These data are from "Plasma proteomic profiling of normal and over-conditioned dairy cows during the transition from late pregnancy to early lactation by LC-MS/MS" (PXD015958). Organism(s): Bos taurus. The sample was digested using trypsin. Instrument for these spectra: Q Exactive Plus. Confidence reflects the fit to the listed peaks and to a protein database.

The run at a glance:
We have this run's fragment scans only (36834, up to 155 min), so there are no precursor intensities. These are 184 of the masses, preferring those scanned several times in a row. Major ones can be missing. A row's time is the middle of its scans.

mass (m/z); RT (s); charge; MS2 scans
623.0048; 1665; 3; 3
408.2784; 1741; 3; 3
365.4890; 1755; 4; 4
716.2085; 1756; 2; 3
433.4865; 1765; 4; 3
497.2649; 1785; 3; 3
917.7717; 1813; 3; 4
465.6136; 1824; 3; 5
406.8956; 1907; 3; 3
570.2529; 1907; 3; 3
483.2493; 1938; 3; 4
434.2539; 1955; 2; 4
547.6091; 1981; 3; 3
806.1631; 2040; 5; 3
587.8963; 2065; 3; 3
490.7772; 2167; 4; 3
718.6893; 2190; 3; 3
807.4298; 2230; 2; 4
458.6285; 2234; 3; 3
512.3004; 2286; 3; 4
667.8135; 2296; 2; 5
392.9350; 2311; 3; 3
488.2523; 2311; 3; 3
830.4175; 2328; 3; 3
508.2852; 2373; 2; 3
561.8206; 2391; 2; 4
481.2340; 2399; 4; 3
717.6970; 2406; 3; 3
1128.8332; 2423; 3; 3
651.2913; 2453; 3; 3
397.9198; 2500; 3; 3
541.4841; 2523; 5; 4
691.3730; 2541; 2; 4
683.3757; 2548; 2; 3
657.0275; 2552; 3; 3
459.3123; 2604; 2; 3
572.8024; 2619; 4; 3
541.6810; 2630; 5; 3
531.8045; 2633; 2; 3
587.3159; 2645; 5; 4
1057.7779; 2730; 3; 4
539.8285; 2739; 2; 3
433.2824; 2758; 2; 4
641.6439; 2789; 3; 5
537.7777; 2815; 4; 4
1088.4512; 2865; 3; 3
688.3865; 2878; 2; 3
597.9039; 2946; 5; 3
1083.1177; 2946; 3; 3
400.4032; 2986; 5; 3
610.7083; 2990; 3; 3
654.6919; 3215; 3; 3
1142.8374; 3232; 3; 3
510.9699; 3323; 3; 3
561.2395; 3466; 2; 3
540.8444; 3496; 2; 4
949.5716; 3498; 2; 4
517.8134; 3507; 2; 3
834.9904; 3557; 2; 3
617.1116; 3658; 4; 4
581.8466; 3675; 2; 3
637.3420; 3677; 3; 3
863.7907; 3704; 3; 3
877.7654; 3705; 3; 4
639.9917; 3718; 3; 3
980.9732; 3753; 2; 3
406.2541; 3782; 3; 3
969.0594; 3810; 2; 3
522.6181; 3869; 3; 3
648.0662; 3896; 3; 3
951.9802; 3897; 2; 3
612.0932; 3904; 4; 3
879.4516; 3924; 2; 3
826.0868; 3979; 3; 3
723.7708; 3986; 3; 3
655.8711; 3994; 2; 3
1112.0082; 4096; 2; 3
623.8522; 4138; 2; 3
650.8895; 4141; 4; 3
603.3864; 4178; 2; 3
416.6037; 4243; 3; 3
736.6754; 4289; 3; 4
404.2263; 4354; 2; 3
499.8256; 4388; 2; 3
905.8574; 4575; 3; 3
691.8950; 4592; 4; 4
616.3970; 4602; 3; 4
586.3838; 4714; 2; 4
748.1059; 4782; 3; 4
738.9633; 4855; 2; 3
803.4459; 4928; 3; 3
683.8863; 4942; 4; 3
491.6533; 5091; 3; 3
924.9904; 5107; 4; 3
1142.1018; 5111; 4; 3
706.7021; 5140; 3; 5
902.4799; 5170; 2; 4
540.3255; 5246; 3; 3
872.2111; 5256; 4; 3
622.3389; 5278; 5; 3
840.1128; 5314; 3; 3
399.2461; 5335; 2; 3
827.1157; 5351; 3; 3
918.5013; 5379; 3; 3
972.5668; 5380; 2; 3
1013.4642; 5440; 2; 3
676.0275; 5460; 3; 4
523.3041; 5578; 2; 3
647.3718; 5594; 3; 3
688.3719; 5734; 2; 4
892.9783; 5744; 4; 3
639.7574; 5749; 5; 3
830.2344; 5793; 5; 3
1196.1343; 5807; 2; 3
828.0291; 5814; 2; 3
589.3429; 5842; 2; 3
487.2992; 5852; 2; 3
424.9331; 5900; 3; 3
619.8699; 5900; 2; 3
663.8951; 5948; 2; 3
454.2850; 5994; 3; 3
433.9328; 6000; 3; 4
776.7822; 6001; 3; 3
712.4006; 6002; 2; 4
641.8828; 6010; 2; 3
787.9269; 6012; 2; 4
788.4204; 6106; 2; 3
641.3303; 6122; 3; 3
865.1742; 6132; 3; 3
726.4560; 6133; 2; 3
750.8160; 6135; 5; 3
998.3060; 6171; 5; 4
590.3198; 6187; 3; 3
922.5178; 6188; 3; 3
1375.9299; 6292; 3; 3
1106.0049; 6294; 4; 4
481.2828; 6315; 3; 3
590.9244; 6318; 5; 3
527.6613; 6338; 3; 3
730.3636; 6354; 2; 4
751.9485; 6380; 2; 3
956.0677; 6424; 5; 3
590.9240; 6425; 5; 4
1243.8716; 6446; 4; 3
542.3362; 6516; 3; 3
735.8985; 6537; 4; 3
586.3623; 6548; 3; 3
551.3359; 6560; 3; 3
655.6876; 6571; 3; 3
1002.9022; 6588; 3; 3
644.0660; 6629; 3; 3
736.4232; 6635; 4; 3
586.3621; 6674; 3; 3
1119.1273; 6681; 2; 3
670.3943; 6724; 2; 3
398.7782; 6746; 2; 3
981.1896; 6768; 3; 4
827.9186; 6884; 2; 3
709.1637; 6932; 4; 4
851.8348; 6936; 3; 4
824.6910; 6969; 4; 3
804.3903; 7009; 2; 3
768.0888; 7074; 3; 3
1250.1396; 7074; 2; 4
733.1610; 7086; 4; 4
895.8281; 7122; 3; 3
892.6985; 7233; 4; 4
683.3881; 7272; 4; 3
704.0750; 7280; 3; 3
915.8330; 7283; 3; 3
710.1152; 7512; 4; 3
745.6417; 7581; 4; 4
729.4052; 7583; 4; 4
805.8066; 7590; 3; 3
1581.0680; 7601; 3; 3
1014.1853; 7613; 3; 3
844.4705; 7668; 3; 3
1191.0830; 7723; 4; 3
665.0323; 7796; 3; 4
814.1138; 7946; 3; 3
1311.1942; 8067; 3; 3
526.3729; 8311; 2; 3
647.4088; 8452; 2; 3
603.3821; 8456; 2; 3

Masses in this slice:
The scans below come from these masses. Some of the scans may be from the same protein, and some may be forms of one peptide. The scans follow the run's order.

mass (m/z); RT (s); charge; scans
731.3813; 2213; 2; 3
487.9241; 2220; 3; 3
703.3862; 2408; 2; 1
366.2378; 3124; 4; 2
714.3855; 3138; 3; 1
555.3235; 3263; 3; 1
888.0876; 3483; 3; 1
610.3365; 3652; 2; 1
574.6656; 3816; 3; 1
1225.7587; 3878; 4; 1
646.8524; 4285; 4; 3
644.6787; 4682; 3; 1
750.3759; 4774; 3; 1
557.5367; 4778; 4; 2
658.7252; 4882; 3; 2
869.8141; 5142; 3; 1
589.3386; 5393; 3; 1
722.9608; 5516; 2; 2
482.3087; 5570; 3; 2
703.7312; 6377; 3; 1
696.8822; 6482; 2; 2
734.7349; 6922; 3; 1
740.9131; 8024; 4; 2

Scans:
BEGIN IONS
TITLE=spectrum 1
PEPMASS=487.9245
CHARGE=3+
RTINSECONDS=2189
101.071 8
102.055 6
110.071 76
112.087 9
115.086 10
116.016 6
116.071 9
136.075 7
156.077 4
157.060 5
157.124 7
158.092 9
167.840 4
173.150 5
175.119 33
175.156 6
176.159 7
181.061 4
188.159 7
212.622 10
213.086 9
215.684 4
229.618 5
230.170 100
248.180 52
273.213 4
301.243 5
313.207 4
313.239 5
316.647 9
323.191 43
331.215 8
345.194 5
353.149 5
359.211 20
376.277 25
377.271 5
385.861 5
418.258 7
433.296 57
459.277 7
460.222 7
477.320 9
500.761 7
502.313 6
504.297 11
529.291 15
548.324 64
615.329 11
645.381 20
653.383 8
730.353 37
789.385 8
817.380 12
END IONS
Peak annotations: {"101.071": "imm(Q)", "102.055": "imm(E)", "230.170": "tag ion", "323.191": "y4^2", "331.215": "a1", "359.211": "b1", "376.277": "y1", "433.296": "y2", "459.277": "a2", "548.324": "y3", "615.329": "b3", "645.381": "y4", "730.353": "b4", "817.380": "b5"}
Top hit: [TMT6plex]-EQQDSPDGK[TMT6plex] [firm]
Protein: Alpha-2-antiplasmin (SERPINF2, P28800)

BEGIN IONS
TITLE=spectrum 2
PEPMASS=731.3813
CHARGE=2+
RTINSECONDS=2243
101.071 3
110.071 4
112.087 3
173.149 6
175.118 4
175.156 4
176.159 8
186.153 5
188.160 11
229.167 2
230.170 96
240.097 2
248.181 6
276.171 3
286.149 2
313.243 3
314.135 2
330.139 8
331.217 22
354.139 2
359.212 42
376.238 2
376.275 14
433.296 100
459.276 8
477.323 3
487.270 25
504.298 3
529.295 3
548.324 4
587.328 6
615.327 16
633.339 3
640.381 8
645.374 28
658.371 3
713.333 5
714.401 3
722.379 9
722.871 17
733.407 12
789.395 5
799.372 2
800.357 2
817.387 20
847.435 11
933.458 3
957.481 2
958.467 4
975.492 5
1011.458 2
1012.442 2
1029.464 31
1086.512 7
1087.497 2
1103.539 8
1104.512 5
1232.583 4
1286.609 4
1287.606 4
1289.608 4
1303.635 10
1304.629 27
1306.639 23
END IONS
The same neutral mass as scan 1, in a different charge state. The peaks in common include that scan's b1, b3, b5, y1, y2, y3 and y4.
Peak annotations: {"101.071": "imm(Q)", "230.170": "tag ion", "331.217": "a1", "359.212": "b1", "376.275": "y1", "433.296": "y2", "459.276": "a2", "487.270": "b2", "548.324": "y3", "587.328": "a3", "615.327": "b3", "645.374": "y4", "713.333": "b4-NH3", "714.401": "y5-H2O", "722.379": "precursor-H2O^2", "722.871": "precursor-NH3^2", "789.395": "a5", "799.372": "b5-H2O", "800.357": "b5-NH3", "817.387": "b5", "847.435": "y6", "957.481": "y7-H2O", "958.467": "y7-NH3", "975.492": "y7", "1011.458": "b7-H2O", "1012.442": "b7-NH3", "1029.464": "b7"}
Top hit: [TMT6plex]-EQQDSPDGK[TMT6plex] [firm]
Protein: Alpha-2-antiplasmin (SERPINF2, P28800)

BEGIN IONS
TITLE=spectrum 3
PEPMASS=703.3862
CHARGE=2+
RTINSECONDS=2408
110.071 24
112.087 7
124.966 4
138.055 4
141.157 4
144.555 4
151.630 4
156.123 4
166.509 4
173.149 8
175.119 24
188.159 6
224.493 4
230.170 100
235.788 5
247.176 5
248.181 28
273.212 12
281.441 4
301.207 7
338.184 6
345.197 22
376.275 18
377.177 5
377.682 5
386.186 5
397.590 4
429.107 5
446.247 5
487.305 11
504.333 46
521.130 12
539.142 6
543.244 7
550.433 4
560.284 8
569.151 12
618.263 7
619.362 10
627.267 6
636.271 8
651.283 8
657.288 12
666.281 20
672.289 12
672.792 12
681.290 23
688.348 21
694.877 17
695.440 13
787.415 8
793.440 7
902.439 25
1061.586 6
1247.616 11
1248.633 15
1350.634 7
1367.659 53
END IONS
Peak annotations: {"230.170": "tag ion", "345.197": "b1", "376.275": "y1", "446.247": "b2", "487.305": "y2-NH3", "504.333": "y2", "560.284": "b3", "619.362": "y3", "688.348": "b4", "694.877": "precursor-NH3^2", "787.415": "b5", "902.439": "b6", "1061.586": "y7"}
Top hit: [TMT6plex]-DTNQVDQK[TMT6plex] [firm]
Protein: Vitamin K-dependent protein C (PROC, P00745)

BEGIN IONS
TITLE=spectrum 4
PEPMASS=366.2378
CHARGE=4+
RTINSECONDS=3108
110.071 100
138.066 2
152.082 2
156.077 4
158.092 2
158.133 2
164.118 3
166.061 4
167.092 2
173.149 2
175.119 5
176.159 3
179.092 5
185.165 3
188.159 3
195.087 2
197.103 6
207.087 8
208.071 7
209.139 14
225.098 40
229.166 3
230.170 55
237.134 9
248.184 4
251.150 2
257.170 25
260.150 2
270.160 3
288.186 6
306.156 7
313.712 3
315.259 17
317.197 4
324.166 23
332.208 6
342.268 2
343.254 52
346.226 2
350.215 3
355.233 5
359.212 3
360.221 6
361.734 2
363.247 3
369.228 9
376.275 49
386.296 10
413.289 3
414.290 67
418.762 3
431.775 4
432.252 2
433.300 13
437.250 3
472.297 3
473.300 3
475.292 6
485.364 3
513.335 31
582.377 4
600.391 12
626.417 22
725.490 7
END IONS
Peak annotations: {"110.071": "imm(H)", "197.103": "int. SH-CO", "207.087": "int. SH-H2O", "209.139": "int. HV-CO", "225.098": "int. SH", "230.170": "tag ion", "237.134": "int. HV", "251.150": "int. IH", "257.170": "y2^2", "288.186": "y5^3", "306.156": "int. VSH-H2O", "313.712": "y3^2", "315.259": "a1", "317.197": "y6^3", "324.166": "int. VSH", "343.254": "b1", "350.215": "int. HVI", "360.221": "b5-H2O^2", "361.734": "precursor-H2O^4", "363.247": "y4^2", "369.228": "b5^2", "376.275": "y1", "386.296": "a2", "414.290": "b2", "418.762": "b6^2", "431.775": "y5^2", "437.250": "int. SHVI", "475.292": "y6^2", "485.364": "a3", "513.335": "y2", "582.377": "b4-H2O", "600.391": "b4", "626.417": "y3", "725.490": "y4"}
Top hit: [TMT6plex]-LAVSHVIHK[TMT6plex] [firm]
Protein: Serpin A3-7 (SERPINA3-7, A2I7N3)

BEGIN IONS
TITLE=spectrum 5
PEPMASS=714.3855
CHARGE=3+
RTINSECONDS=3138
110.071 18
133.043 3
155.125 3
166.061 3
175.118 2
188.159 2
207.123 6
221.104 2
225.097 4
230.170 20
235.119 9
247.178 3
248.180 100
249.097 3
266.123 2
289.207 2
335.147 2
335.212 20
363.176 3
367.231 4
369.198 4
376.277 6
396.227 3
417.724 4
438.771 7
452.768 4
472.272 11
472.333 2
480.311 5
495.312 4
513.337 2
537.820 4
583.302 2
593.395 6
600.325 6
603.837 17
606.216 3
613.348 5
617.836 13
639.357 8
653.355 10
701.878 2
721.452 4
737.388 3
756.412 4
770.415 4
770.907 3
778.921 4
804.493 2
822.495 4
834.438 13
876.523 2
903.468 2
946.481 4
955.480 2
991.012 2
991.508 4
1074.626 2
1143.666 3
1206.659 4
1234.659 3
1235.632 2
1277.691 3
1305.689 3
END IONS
Peak annotations: no assignments
Top hit: none found

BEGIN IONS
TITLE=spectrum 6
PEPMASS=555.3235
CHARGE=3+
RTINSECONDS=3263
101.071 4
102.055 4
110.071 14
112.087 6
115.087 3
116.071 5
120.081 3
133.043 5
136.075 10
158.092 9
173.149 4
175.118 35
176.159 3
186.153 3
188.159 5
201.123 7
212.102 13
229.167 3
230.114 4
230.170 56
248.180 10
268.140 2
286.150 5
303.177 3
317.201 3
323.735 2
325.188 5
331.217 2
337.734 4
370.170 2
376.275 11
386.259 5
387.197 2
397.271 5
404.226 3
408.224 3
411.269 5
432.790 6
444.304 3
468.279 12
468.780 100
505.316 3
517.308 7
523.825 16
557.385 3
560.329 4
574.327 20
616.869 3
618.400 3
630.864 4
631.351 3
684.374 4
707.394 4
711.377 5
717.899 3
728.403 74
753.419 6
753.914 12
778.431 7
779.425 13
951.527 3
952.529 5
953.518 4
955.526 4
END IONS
Peak annotations: {"101.071": "imm(Q)", "112.087": "imm(R-NH3)", "120.081": "imm(F)", "158.092": "y1-NH3", "175.118": "y1", "212.102": "int. PN", "230.114": "int. TQ", "230.170": "tag ion", "286.150": "y2-NH3", "303.177": "y2", "317.201": "b1", "325.188": "int. PNL", "337.734": "b2^2", "387.197": "y3-NH3", "404.226": "y3", "411.269": "b3^2", "468.780": "b4^2", "517.308": "y4", "574.327": "b6^2", "630.864": "b7^2", "631.351": "y5", "711.377": "y6-NH3", "728.403": "y6"}
Top hit: [TMT6plex]-SK[TMT6plex]FDPNLTQR [firm]
Protein: Alpha-2-antiplasmin (SERPINF2, P28800)

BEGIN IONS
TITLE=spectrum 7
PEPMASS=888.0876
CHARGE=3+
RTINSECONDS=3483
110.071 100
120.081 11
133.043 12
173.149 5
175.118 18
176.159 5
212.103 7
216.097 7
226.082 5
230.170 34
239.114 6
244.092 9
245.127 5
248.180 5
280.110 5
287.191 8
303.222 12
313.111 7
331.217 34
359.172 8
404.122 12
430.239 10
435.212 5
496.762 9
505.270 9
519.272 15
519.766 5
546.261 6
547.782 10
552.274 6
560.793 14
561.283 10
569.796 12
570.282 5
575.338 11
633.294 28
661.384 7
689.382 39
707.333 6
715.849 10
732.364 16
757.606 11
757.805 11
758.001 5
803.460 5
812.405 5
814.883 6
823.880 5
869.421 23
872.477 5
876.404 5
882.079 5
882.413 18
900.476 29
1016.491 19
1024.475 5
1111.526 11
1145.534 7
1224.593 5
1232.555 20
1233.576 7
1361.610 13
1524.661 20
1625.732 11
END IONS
Peak annotations: {"110.071": "imm(H)", "120.081": "imm(F)", "175.118": "y1", "212.103": "int. NP", "216.097": "int. SQ", "226.082": "int. NE-H2O", "230.170": "tag ion", "239.114": "int. HT", "244.092": "int. NE", "245.127": "int. PF", "303.222": "a1", "331.217": "b1", "359.172": "int. PFN", "435.212": "y7^2", "519.272": "b7^2", "546.261": "y4", "560.793": "b8-H2O^2", "561.283": "b8-NH3^2", "569.796": "b8^2", "575.338": "b3", "633.294": "y5", "661.384": "a4", "689.382": "b4", "707.333": "b10-NH3^2", "715.849": "b10^2", "732.364": "y6", "814.883": "b12-H2O^2", "823.880": "b12^2", "869.421": "y7", "872.477": "a6", "882.079": "precursor-H2O^3", "882.413": "precursor-NH3^3", "900.476": "b6", "1016.491": "y8", "1145.534": "y9", "1232.555": "y10", "1361.610": "y11", "1524.661": "y12", "1625.732": "y13"}
Top hit: [TMT6plex]-TPFNPNHTYESEFHVSQNER [firm]
Protein: Serpin A3-7 (SERPINA3-7, A2I7N3)

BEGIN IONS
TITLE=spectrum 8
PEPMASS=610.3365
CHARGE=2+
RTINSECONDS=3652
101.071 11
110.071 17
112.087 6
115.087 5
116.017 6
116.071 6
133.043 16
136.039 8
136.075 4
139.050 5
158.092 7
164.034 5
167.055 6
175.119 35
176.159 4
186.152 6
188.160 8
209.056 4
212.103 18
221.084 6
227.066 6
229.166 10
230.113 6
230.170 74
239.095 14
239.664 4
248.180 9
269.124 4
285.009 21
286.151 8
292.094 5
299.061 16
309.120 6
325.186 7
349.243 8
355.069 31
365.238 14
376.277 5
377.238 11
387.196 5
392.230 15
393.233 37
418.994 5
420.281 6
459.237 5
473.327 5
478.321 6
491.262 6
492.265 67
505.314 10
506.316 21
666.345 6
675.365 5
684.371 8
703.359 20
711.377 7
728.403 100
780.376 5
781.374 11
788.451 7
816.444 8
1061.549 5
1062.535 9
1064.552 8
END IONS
Peak annotations: {"101.071": "imm(Q)", "112.087": "imm(R-NH3)", "158.092": "y1-NH3", "175.119": "y1", "230.170": "tag ion", "286.151": "y2-NH3", "325.186": "int. PNL", "349.243": "a1", "377.238": "b1", "387.196": "y3-NH3", "492.265": "b2", "675.365": "a4", "703.359": "b4", "711.377": "y6-NH3", "728.403": "y6", "788.451": "a5", "816.444": "b5"}
Top hit: [TMT6plex]-FDPNLTQR [firm]
Protein: Alpha-2-antiplasmin (SERPINF2, P28800)

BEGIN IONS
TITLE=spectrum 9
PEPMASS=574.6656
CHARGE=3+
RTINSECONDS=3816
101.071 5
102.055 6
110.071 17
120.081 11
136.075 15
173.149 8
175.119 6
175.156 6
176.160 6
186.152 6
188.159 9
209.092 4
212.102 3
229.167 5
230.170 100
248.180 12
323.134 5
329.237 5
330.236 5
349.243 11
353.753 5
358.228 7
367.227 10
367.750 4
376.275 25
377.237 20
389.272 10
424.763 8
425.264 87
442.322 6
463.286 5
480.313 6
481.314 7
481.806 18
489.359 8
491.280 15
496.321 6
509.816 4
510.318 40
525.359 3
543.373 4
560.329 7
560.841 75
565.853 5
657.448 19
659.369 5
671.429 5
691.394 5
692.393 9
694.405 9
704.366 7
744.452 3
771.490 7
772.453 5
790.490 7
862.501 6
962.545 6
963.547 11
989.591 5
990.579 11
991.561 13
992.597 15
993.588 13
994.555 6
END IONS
Peak annotations: no assignments
Top hit: not identified

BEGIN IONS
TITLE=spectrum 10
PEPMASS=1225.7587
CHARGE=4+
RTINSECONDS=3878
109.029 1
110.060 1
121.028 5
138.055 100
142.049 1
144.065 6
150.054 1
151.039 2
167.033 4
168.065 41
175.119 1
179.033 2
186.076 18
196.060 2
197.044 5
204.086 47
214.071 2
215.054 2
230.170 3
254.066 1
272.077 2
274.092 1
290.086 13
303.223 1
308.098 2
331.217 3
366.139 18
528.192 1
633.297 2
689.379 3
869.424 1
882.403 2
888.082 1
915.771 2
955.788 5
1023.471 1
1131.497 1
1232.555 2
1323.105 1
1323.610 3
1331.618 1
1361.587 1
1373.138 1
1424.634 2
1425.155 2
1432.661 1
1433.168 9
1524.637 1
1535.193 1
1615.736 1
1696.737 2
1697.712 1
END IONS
Peak annotations: {"138.055": "HexNAc fragment oxonium", "144.065": "HexNAc fragment oxonium", "168.065": "HexNAc-2H2O oxonium", "175.119": "y1", "186.076": "HexNAc-H2O oxonium", "204.086": "HexNAc oxonium", "230.170": "tag ion", "290.086": "NeuGc-H2O oxonium", "303.223": "a1", "308.098": "NeuGc oxonium", "331.217": "b1", "366.139": "HexHexNAc oxonium", "528.192": "Hex2HexNAc oxonium", "633.297": "y5", "689.379": "b4", "869.424": "y7", "888.082": "Y0^3", "955.788": "Y1^3", "1023.471": "Y2^3", "1131.497": "Y4^3", "1232.555": "y10", "1331.618": "Y0^2", "1361.587": "y11", "1433.168": "Y1^2", "1615.736": "Y3^2", "1696.737": "Y4^2"}
Top hit: [TMT6plex]-TPFNPN[Glycan:HexNAc4Hex5NeuGc2]HTYESEFHVSQNER isolated at M+1 [good]
Protein: Serpin A3-7 (SERPINA3-7, A2I7N3)

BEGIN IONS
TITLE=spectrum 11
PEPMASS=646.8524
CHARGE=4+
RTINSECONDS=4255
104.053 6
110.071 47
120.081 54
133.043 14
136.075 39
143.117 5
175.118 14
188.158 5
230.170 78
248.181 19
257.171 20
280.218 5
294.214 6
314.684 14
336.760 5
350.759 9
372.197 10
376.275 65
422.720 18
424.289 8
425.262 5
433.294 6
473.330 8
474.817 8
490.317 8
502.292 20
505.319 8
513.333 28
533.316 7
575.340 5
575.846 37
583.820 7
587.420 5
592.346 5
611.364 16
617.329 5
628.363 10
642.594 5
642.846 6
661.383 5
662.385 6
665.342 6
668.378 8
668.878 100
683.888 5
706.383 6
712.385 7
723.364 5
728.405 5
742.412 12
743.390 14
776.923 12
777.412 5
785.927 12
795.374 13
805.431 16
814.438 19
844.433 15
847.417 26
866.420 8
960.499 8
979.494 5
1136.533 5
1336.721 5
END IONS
Peak annotations: {"110.071": "imm(H)", "120.081": "imm(F)", "230.170": "tag ion", "257.171": "y2^2", "294.214": "b1^2", "314.684": "y3^2", "350.759": "b2^2", "372.197": "y4^2", "376.275": "y1", "422.720": "y5^2", "424.289": "b3^2", "474.817": "b4^2", "513.333": "y2", "575.846": "b6^2", "611.364": "b7^2", "628.363": "y3", "642.594": "precursor-NH3^4", "642.846": "precursor-NH3^4+i", "668.878": "b8^2", "742.412": "b9^2", "743.390": "y4", "776.923": "b10-H2O^2", "777.412": "b10-NH3^2", "785.927": "b10^2", "805.431": "b11-H2O^2", "814.438": "b11^2", "844.433": "y5"}
Top hit: [TMT6plex]-K[TMT6plex]IFTSDADFSGITDDHK[TMT6plex] [firm]
Protein: a variant or close relative of Serpin A3-7 (SERPINA3-7, A2I7N3)

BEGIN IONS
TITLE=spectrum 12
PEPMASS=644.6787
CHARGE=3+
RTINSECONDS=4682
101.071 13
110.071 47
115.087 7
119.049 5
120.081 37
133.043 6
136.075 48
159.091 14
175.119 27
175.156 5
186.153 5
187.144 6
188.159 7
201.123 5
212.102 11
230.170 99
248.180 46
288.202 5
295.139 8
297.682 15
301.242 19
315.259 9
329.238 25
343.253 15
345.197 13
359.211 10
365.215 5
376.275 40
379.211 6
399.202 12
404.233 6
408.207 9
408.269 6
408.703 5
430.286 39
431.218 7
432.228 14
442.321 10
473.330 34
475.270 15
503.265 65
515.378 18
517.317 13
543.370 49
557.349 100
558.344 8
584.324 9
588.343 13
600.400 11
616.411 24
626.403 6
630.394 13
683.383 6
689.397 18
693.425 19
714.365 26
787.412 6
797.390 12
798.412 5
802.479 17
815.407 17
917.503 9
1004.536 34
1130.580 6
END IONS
Peak annotations: {"101.071": "imm(Q)", "175.119": "y1", "230.170": "tag ion", "288.202": "y2", "345.197": "b1", "404.233": "a2", "432.228": "b2", "475.270": "a3", "503.265": "b3", "588.343": "y5", "689.397": "y6", "714.365": "b5", "787.412": "a6", "797.390": "b6-H2O", "802.479": "y7", "815.407": "b6", "917.503": "y8", "1004.536": "y9"}
Top hit: [TMT6plex]-DSAPNTLSDLTTQALR [firm]
Protein: Pantetheinase (VNN1, Q58CQ9)

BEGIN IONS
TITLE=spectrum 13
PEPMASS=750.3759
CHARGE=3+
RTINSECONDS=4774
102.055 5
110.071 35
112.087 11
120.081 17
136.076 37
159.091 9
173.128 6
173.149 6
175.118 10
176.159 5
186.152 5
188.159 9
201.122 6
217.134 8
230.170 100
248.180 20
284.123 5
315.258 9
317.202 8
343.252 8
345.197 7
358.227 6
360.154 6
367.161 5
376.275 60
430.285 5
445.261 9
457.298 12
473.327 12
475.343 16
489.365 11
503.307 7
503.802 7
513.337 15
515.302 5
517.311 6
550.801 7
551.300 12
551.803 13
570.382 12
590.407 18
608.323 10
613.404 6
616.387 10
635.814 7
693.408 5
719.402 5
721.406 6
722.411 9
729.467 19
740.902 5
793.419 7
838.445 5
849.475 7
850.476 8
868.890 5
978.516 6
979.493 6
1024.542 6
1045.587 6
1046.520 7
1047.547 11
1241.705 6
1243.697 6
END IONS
Peak annotations: {"110.071": "imm(H)", "120.081": "imm(F)", "230.170": "tag ion", "315.258": "a1", "343.252": "b1", "376.275": "y1", "513.337": "y2", "635.814": "y9^2", "793.419": "b5", "979.493": "b7"}
Top hit: [TMT6plex]-IFTSDADFSGITDDHK[TMT6plex] with a sodium ion in place of a proton (+21.982 Da) (unlocalised) [tentative]
Protein: a variant or close relative of Serpin A3-7 (SERPINA3-7, A2I7N3), if the peptide is right

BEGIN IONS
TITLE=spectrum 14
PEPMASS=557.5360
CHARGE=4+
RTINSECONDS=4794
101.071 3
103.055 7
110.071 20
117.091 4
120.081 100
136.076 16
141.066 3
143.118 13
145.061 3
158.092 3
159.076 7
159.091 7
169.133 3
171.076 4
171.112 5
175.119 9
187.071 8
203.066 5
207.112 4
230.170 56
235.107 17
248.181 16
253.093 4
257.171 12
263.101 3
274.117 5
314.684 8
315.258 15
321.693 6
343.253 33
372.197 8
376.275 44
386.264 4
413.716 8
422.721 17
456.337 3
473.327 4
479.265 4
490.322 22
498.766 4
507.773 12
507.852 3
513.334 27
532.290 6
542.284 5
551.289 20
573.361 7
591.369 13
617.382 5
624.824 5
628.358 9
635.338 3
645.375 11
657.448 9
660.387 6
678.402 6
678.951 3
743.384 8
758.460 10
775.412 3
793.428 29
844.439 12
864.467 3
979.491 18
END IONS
Relative to scan 11, this peptide measures about 357.27 Da lighter. Shared peaks include that scan's y2, y2^2, y3, y3^2, y4, y4^2, y5 and y5^2.
Peak annotations: {"110.071": "imm(H)", "120.081": "imm(F)", "143.118": "int. GI-CO", "145.061": "int. SG", "159.076": "int. DA-CO", "171.112": "int. GI", "187.071": "int. DA", "203.066": "int. SD", "207.112": "int. FS-CO", "230.170": "tag ion", "235.107": "int. FS", "253.093": "int. DH", "257.171": "y2^2", "263.101": "int. DF", "314.684": "y3^2", "315.258": "a1", "343.253": "b1", "372.197": "y4^2", "376.275": "y1", "413.716": "y5-H2O^2", "422.721": "y5^2", "479.265": "y6^2", "490.322": "b2", "498.766": "y7-H2O^2", "507.773": "y7^2", "513.334": "y2", "542.284": "y8-H2O^2", "551.289": "y8^2", "573.361": "b3-H2O", "591.369": "b3", "624.824": "y9^2", "628.358": "y3", "660.387": "b4-H2O", "678.402": "b4", "743.384": "y4", "775.412": "b5-H2O", "793.428": "b5", "844.439": "y5", "864.467": "b6", "979.491": "b7"}
Top hit: [TMT6plex]-IFTSDADFSGITDDHK[TMT6plex] [firm]
Protein: a variant or close relative of Serpin A3-7 (SERPINA3-7, A2I7N3)

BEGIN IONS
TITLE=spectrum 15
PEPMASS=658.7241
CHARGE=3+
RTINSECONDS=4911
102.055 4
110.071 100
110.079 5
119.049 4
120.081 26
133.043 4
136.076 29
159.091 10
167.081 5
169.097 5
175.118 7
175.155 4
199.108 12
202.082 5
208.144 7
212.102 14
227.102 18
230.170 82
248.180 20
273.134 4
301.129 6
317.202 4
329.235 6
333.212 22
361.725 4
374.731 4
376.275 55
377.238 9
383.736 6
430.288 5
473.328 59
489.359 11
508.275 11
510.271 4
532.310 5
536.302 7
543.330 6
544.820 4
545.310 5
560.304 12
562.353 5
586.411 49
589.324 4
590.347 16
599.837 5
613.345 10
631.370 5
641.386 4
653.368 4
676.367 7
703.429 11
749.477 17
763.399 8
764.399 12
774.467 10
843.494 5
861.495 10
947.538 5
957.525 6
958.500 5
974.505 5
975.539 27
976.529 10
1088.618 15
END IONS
Peak annotations: {"110.071": "imm(H)", "120.081": "imm(F)", "136.076": "imm(Y)", "202.082": "int. SN", "230.170": "tag ion", "273.134": "int. HY-CO", "301.129": "int. HY", "329.235": "b1", "376.275": "y1", "489.359": "y2", "562.353": "a3", "586.411": "y3", "590.347": "b3", "613.345": "b9^2", "703.429": "b4", "749.477": "y4", "774.467": "b5", "843.494": "b6-H2O", "861.495": "b6", "957.525": "b7-H2O", "958.500": "b7-NH3", "975.539": "b7", "1088.618": "b8"}
Top hit: [TMT6plex]-VNFLASNLHYPLK[TMT6plex] [firm]
Protein: Pantetheinase (VNN1, Q58CQ9)

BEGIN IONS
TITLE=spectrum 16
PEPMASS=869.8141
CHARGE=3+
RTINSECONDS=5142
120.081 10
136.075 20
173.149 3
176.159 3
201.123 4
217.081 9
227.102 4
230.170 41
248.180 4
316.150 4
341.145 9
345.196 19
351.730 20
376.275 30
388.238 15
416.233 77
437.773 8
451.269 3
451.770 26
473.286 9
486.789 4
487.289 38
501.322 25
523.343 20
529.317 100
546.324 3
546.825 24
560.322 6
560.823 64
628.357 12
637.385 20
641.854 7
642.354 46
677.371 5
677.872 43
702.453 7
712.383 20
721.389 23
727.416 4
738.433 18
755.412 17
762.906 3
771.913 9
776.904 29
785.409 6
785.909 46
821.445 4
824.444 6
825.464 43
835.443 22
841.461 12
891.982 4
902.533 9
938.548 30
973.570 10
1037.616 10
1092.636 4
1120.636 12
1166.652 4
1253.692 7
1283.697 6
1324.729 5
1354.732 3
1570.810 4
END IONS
Peak annotations: {"120.081": "imm(F)", "136.075": "imm(Y)", "201.123": "int. LS", "217.081": "int. SE", "230.170": "tag ion", "316.150": "int. SEV", "351.730": "b2^2", "376.275": "y1", "451.770": "b4^2", "487.289": "b5^2", "523.343": "y2", "560.823": "b6^2", "637.385": "y3", "642.354": "b7^2", "677.872": "b8^2", "702.453": "b2", "712.383": "b9-H2O^2", "721.389": "b9^2", "738.433": "y4", "776.904": "b10-H2O^2", "785.909": "b10^2", "825.464": "y5", "835.443": "b11^2", "891.982": "b12^2", "902.533": "b4", "938.548": "y6", "973.570": "b5", "1037.616": "y7", "1092.636": "a6", "1120.636": "b6", "1166.652": "y8", "1253.692": "y9", "1283.697": "b7", "1324.729": "y10", "1354.732": "b8", "1570.810": "b10"}
Top hit: [TMT6plex]-K[TMT6plex]DAEAFYASEVLSTNFK[TMT6plex] [firm]
Protein: Serpin A3-7 (SERPINA3-7, A2I7N3)

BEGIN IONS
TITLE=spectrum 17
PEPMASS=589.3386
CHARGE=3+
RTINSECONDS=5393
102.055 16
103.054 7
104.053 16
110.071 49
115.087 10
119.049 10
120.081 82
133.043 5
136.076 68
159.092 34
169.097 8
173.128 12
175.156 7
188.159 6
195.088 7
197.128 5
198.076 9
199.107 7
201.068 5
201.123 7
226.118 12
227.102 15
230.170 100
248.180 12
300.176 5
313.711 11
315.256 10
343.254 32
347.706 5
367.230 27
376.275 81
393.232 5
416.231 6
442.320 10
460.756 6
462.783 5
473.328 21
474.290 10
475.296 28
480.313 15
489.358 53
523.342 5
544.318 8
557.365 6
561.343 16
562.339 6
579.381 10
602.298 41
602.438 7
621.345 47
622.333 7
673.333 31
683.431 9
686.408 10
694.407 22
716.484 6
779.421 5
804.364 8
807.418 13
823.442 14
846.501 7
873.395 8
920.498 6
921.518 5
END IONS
Peak annotations: {"110.071": "imm(H)", "136.076": "imm(Y)", "159.092": "imm(W)", "230.170": "tag ion", "313.711": "y3^2", "376.275": "y1", "393.232": "b1", "489.358": "y2", "621.345": "b3", "622.333": "y8-NH3^2", "683.431": "y4", "779.421": "a4", "807.418": "b4", "846.501": "y5", "920.498": "b5"}
Top hit: [TMT6plex]-YLDWIYGHIK[TMT6plex] [firm]
Protein: Vitamin K-dependent protein C (PROC, P00745)

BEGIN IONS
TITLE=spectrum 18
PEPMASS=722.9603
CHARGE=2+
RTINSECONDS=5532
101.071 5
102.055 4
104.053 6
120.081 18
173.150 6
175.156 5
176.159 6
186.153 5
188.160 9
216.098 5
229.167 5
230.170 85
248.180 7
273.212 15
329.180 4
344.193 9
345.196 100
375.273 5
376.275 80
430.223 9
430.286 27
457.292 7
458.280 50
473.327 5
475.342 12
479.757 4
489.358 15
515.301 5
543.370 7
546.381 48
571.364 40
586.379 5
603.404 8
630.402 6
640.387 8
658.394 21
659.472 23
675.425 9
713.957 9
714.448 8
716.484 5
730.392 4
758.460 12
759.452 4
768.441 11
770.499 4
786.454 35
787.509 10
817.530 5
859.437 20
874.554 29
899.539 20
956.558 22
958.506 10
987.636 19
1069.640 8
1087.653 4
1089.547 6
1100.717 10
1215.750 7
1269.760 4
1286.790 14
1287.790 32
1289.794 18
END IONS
Peak annotations: {"101.071": "imm(Q)", "216.098": "int. SQ", "230.170": "tag ion", "329.180": "int. LSQ", "345.196": "b1", "376.275": "y1", "430.286": "a2", "458.280": "b2", "489.358": "y2", "543.370": "a3", "546.381": "y3", "571.364": "b3", "630.402": "a4", "640.387": "b4-H2O", "658.394": "b4", "713.957": "precursor-H2O^2", "714.448": "precursor-NH3^2", "758.460": "a5", "768.441": "b5-H2O", "770.499": "y5-NH3", "786.454": "b5", "874.554": "y6", "899.539": "b6", "956.558": "b7", "987.636": "y7", "1069.640": "b8", "1100.717": "y8"}
Top hit: [TMT6plex]-DILSQLGIK[TMT6plex] [firm]
Protein: Serpin A3-7 (SERPINA3-7, A2I7N3)

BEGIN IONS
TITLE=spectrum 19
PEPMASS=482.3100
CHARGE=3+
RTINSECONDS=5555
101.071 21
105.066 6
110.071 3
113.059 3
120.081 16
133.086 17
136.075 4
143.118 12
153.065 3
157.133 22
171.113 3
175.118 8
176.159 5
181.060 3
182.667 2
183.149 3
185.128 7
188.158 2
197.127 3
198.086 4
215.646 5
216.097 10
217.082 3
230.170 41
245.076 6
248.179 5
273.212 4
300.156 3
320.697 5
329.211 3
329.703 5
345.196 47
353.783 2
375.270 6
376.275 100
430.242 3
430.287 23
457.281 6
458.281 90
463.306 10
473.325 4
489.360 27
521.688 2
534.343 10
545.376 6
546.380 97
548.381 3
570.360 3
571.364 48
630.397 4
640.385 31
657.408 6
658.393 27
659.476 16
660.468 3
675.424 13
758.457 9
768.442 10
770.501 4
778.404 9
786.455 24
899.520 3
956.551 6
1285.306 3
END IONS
Same neutral mass as scan 18, at another charge and at about the same time. Shared peaks include scan 18's b2, b3, b4, b5, b7, y1, y2 and y3.
Peak annotations: {"101.071": "imm(Q)", "143.118": "int. LG-CO", "171.113": "int. LG", "198.086": "int. SQ-H2O", "216.097": "int. SQ", "230.170": "tag ion", "345.196": "b1", "376.275": "y1", "430.287": "a2", "458.281": "b2", "489.360": "y2", "546.380": "y3", "571.364": "b3", "630.397": "a4", "640.385": "b4-H2O", "658.393": "b4", "758.457": "a5", "768.442": "b5-H2O", "770.501": "y5-NH3", "786.455": "b5", "956.551": "b7"}
Top hit: [TMT6plex]-DILSQLGIK[TMT6plex] [firm]
Protein: Serpin A3-7 (SERPINA3-7, A2I7N3)

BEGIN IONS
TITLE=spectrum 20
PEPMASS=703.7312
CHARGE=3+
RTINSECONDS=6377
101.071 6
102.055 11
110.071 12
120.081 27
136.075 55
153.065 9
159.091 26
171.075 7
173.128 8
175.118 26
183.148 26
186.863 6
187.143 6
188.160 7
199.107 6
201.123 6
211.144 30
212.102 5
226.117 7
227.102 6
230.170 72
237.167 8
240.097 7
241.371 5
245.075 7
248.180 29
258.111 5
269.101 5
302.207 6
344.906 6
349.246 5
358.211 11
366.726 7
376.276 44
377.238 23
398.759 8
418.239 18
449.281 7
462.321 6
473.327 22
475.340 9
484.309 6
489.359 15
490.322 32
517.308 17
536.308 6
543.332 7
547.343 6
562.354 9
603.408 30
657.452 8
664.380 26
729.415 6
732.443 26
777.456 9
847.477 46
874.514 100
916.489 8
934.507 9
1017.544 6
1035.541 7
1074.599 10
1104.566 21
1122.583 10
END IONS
Peak annotations: {"102.055": "imm(E)", "120.081": "imm(F)", "173.128": "int. SL-CO", "175.118": "y1", "183.148": "int. LP-CO", "201.123": "int. SL", "211.144": "int. LP", "230.170": "tag ion", "245.075": "int. ED", "349.246": "a1", "358.211": "int. PLF", "377.238": "b1", "418.239": "y4", "462.321": "a2", "490.322": "b2", "517.308": "y5", "603.408": "b3", "664.380": "y6", "732.443": "b4", "777.456": "y7", "847.477": "b5", "874.514": "y8", "916.489": "b6-H2O", "934.507": "b6", "1017.544": "b7-H2O", "1035.541": "b7", "1104.566": "b8-H2O", "1122.583": "b8"}
Top hit: [TMT6plex]-FILEDSTSLPLFVGSVR [firm]
Protein: Alpha-2-antiplasmin (SERPINF2, P28800)

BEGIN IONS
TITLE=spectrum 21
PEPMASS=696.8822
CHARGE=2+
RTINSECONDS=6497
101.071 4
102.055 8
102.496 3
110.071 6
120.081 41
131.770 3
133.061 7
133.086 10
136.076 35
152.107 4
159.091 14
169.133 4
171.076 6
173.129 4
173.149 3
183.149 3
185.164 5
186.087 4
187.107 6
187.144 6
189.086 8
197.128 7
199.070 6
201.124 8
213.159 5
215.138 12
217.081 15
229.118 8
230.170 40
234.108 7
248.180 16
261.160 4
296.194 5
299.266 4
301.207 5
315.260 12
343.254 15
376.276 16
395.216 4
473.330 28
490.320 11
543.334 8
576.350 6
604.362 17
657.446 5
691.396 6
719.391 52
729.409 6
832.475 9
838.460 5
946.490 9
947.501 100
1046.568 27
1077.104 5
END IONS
Peak annotations: {"120.081": "imm(F)", "133.061": "y1", "185.164": "int. VL-CO", "187.144": "int. LT-CO", "197.128": "int. LT-H2O", "201.124": "int. DL-CO", "213.159": "int. VL", "215.138": "int. LT", "217.081": "y2-NH3", "229.118": "int. DL", "230.170": "tag ion", "234.108": "y2", "315.260": "a1", "343.254": "b1", "490.320": "b2", "604.362": "b3", "691.396": "a4", "719.391": "b4", "832.475": "b5", "947.501": "b6", "1046.568": "b7"}
Top hit: [TMT6plex]-LFNDLDVLTN [firm]
Protein: Serpin A3-7 (SERPINA3-7, A2I7N3)

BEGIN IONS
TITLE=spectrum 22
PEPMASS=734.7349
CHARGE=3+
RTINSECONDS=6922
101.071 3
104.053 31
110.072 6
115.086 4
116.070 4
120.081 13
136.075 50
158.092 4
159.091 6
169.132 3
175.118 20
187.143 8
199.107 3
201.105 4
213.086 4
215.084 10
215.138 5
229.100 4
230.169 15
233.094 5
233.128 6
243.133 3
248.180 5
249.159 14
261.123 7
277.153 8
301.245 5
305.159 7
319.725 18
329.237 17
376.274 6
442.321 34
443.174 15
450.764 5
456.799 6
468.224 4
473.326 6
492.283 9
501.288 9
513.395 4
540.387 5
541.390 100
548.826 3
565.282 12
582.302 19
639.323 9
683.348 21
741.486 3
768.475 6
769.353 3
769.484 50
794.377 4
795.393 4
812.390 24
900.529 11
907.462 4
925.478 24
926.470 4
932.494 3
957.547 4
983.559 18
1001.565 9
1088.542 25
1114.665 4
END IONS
Peak annotations: {"104.053": "imm(M)", "120.081": "imm(F)", "136.075": "imm(Y)", "158.092": "y1-NH3", "175.118": "y1", "187.143": "int. TL-CO", "199.107": "int. TP", "201.105": "int. PM-CO", "215.084": "int. MT-H2O", "215.138": "int. TL", "229.100": "int. PM", "230.169": "tag ion", "233.094": "int. MT", "233.128": "int. PY-CO", "243.133": "y3^2", "249.159": "int. LY-CO", "261.123": "int. PY", "277.153": "int. LY", "301.245": "a1", "305.159": "y2-NH3", "329.237": "b1", "442.321": "b2", "468.224": "y3-NH3", "513.395": "a3", "541.390": "b3", "565.282": "y4-NH3", "582.302": "y4", "683.348": "y5", "741.486": "a5", "769.484": "b5", "794.377": "y6-H2O", "812.390": "y6", "900.529": "b6", "907.462": "y7-H2O", "925.478": "y7", "983.559": "b7-H2O", "1001.565": "b7", "1088.542": "y8", "1114.665": "b8"}
Top hit: [TMT6plex]-VIVPMMTLYLETPYFR [firm]
Protein: Serpin A3-7 (SERPINA3-7, A2I7N3)

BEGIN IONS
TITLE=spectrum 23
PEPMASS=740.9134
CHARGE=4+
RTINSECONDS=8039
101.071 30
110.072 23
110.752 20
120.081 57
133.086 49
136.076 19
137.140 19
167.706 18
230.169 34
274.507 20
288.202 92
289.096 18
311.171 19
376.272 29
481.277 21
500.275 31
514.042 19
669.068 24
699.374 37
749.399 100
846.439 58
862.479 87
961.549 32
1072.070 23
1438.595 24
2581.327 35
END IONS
Peak annotations: {"101.071": "imm(Q)", "120.081": "imm(F)", "136.076": "imm(Y)", "230.169": "tag ion", "288.202": "y2", "500.275": "y4", "699.374": "y6", "749.399": "b4", "846.439": "y7", "862.479": "b5", "961.549": "b6"}
Top hit: [TMT6plex]-YQLDLVATLSQLGLQELFQAPDLR [good]
Protein: Alpha-2-antiplasmin (SERPINF2, P28800)

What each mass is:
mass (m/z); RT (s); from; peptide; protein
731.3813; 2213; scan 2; [TMT6plex]-EQQDSPDGK[TMT6plex]; SERPINF2
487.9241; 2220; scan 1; [TMT6plex]-EQQDSPDGK[TMT6plex]; SERPINF2
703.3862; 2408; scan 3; [TMT6plex]-DTNQVDQK[TMT6plex]; PROC
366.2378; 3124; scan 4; [TMT6plex]-LAVSHVIHK[TMT6plex]; SERPINA3-7
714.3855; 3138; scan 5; unassigned; -
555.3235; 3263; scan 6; [TMT6plex]-SK[TMT6plex]FDPNLTQR; SERPINF2
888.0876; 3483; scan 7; [TMT6plex]-TPFNPNHTYESEFHVSQNER; SERPINA3-7
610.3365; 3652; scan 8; [TMT6plex]-FDPNLTQR; SERPINF2
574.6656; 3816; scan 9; unassigned; -
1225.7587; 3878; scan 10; [TMT6plex]-TPFNPN[Glycan:HexNAc4Hex5NeuGc2]HTYESEFHVSQNER isolated at M+1; SERPINA3-7
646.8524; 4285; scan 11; [TMT6plex]-K[TMT6plex]IFTSDADFSGITDDHK[TMT6plex]; a variant or close relative of SERPINA3-7
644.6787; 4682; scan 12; [TMT6plex]-DSAPNTLSDLTTQALR; VNN1
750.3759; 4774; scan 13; [TMT6plex]-IFTSDADFSGITDDHK[TMT6plex] with a sodium ion in place of a proton (+21.982 Da); the site is not settled (only a guess); a variant or close relative of SERPINA3-7, if the peptide is right
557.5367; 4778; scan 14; [TMT6plex]-IFTSDADFSGITDDHK[TMT6plex]; a variant or close relative of SERPINA3-7
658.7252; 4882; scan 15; [TMT6plex]-VNFLASNLHYPLK[TMT6plex]; VNN1
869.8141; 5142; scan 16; [TMT6plex]-K[TMT6plex]DAEAFYASEVLSTNFK[TMT6plex]; SERPINA3-7
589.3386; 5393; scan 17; [TMT6plex]-YLDWIYGHIK[TMT6plex]; PROC
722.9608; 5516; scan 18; [TMT6plex]-DILSQLGIK[TMT6plex]; SERPINA3-7
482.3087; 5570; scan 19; [TMT6plex]-DILSQLGIK[TMT6plex]; SERPINA3-7
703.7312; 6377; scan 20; [TMT6plex]-FILEDSTSLPLFVGSVR; SERPINF2
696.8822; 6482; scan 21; [TMT6plex]-LFNDLDVLTN; SERPINA3-7
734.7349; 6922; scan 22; [TMT6plex]-VIVPMMTLYLETPYFR; SERPINA3-7
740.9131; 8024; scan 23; [TMT6plex]-YQLDLVATLSQLGLQELFQAPDLR; SERPINF2

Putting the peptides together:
- Scans 1, 2, 6, 8, 20 and 23: 5 peptides of Alpha-2-antiplasmin (SERPINF2, P28800). These scans cover residues 244-253, 344-367, 419-435 and 447-455 of its 492 residues.
- Scans 3 and 17: 2 peptides of Vitamin K-dependent protein C (PROC, P00745). These scans cover residues 197-204 and 436-445 of its 456 residues.
- Scans 4, 7, 10, 11, 14, 16, 18, 19, 21 and 22: 8 peptides of Serpin A3-7 (SERPINA3-7, A2I7N3) or of its close relatives. Scan 13 may belong here too.
- Scans 12 and 15: 2 peptides of Pantetheinase (VNN1, Q58CQ9). These scans cover residues 261-273 and 484-499 of its 510 residues.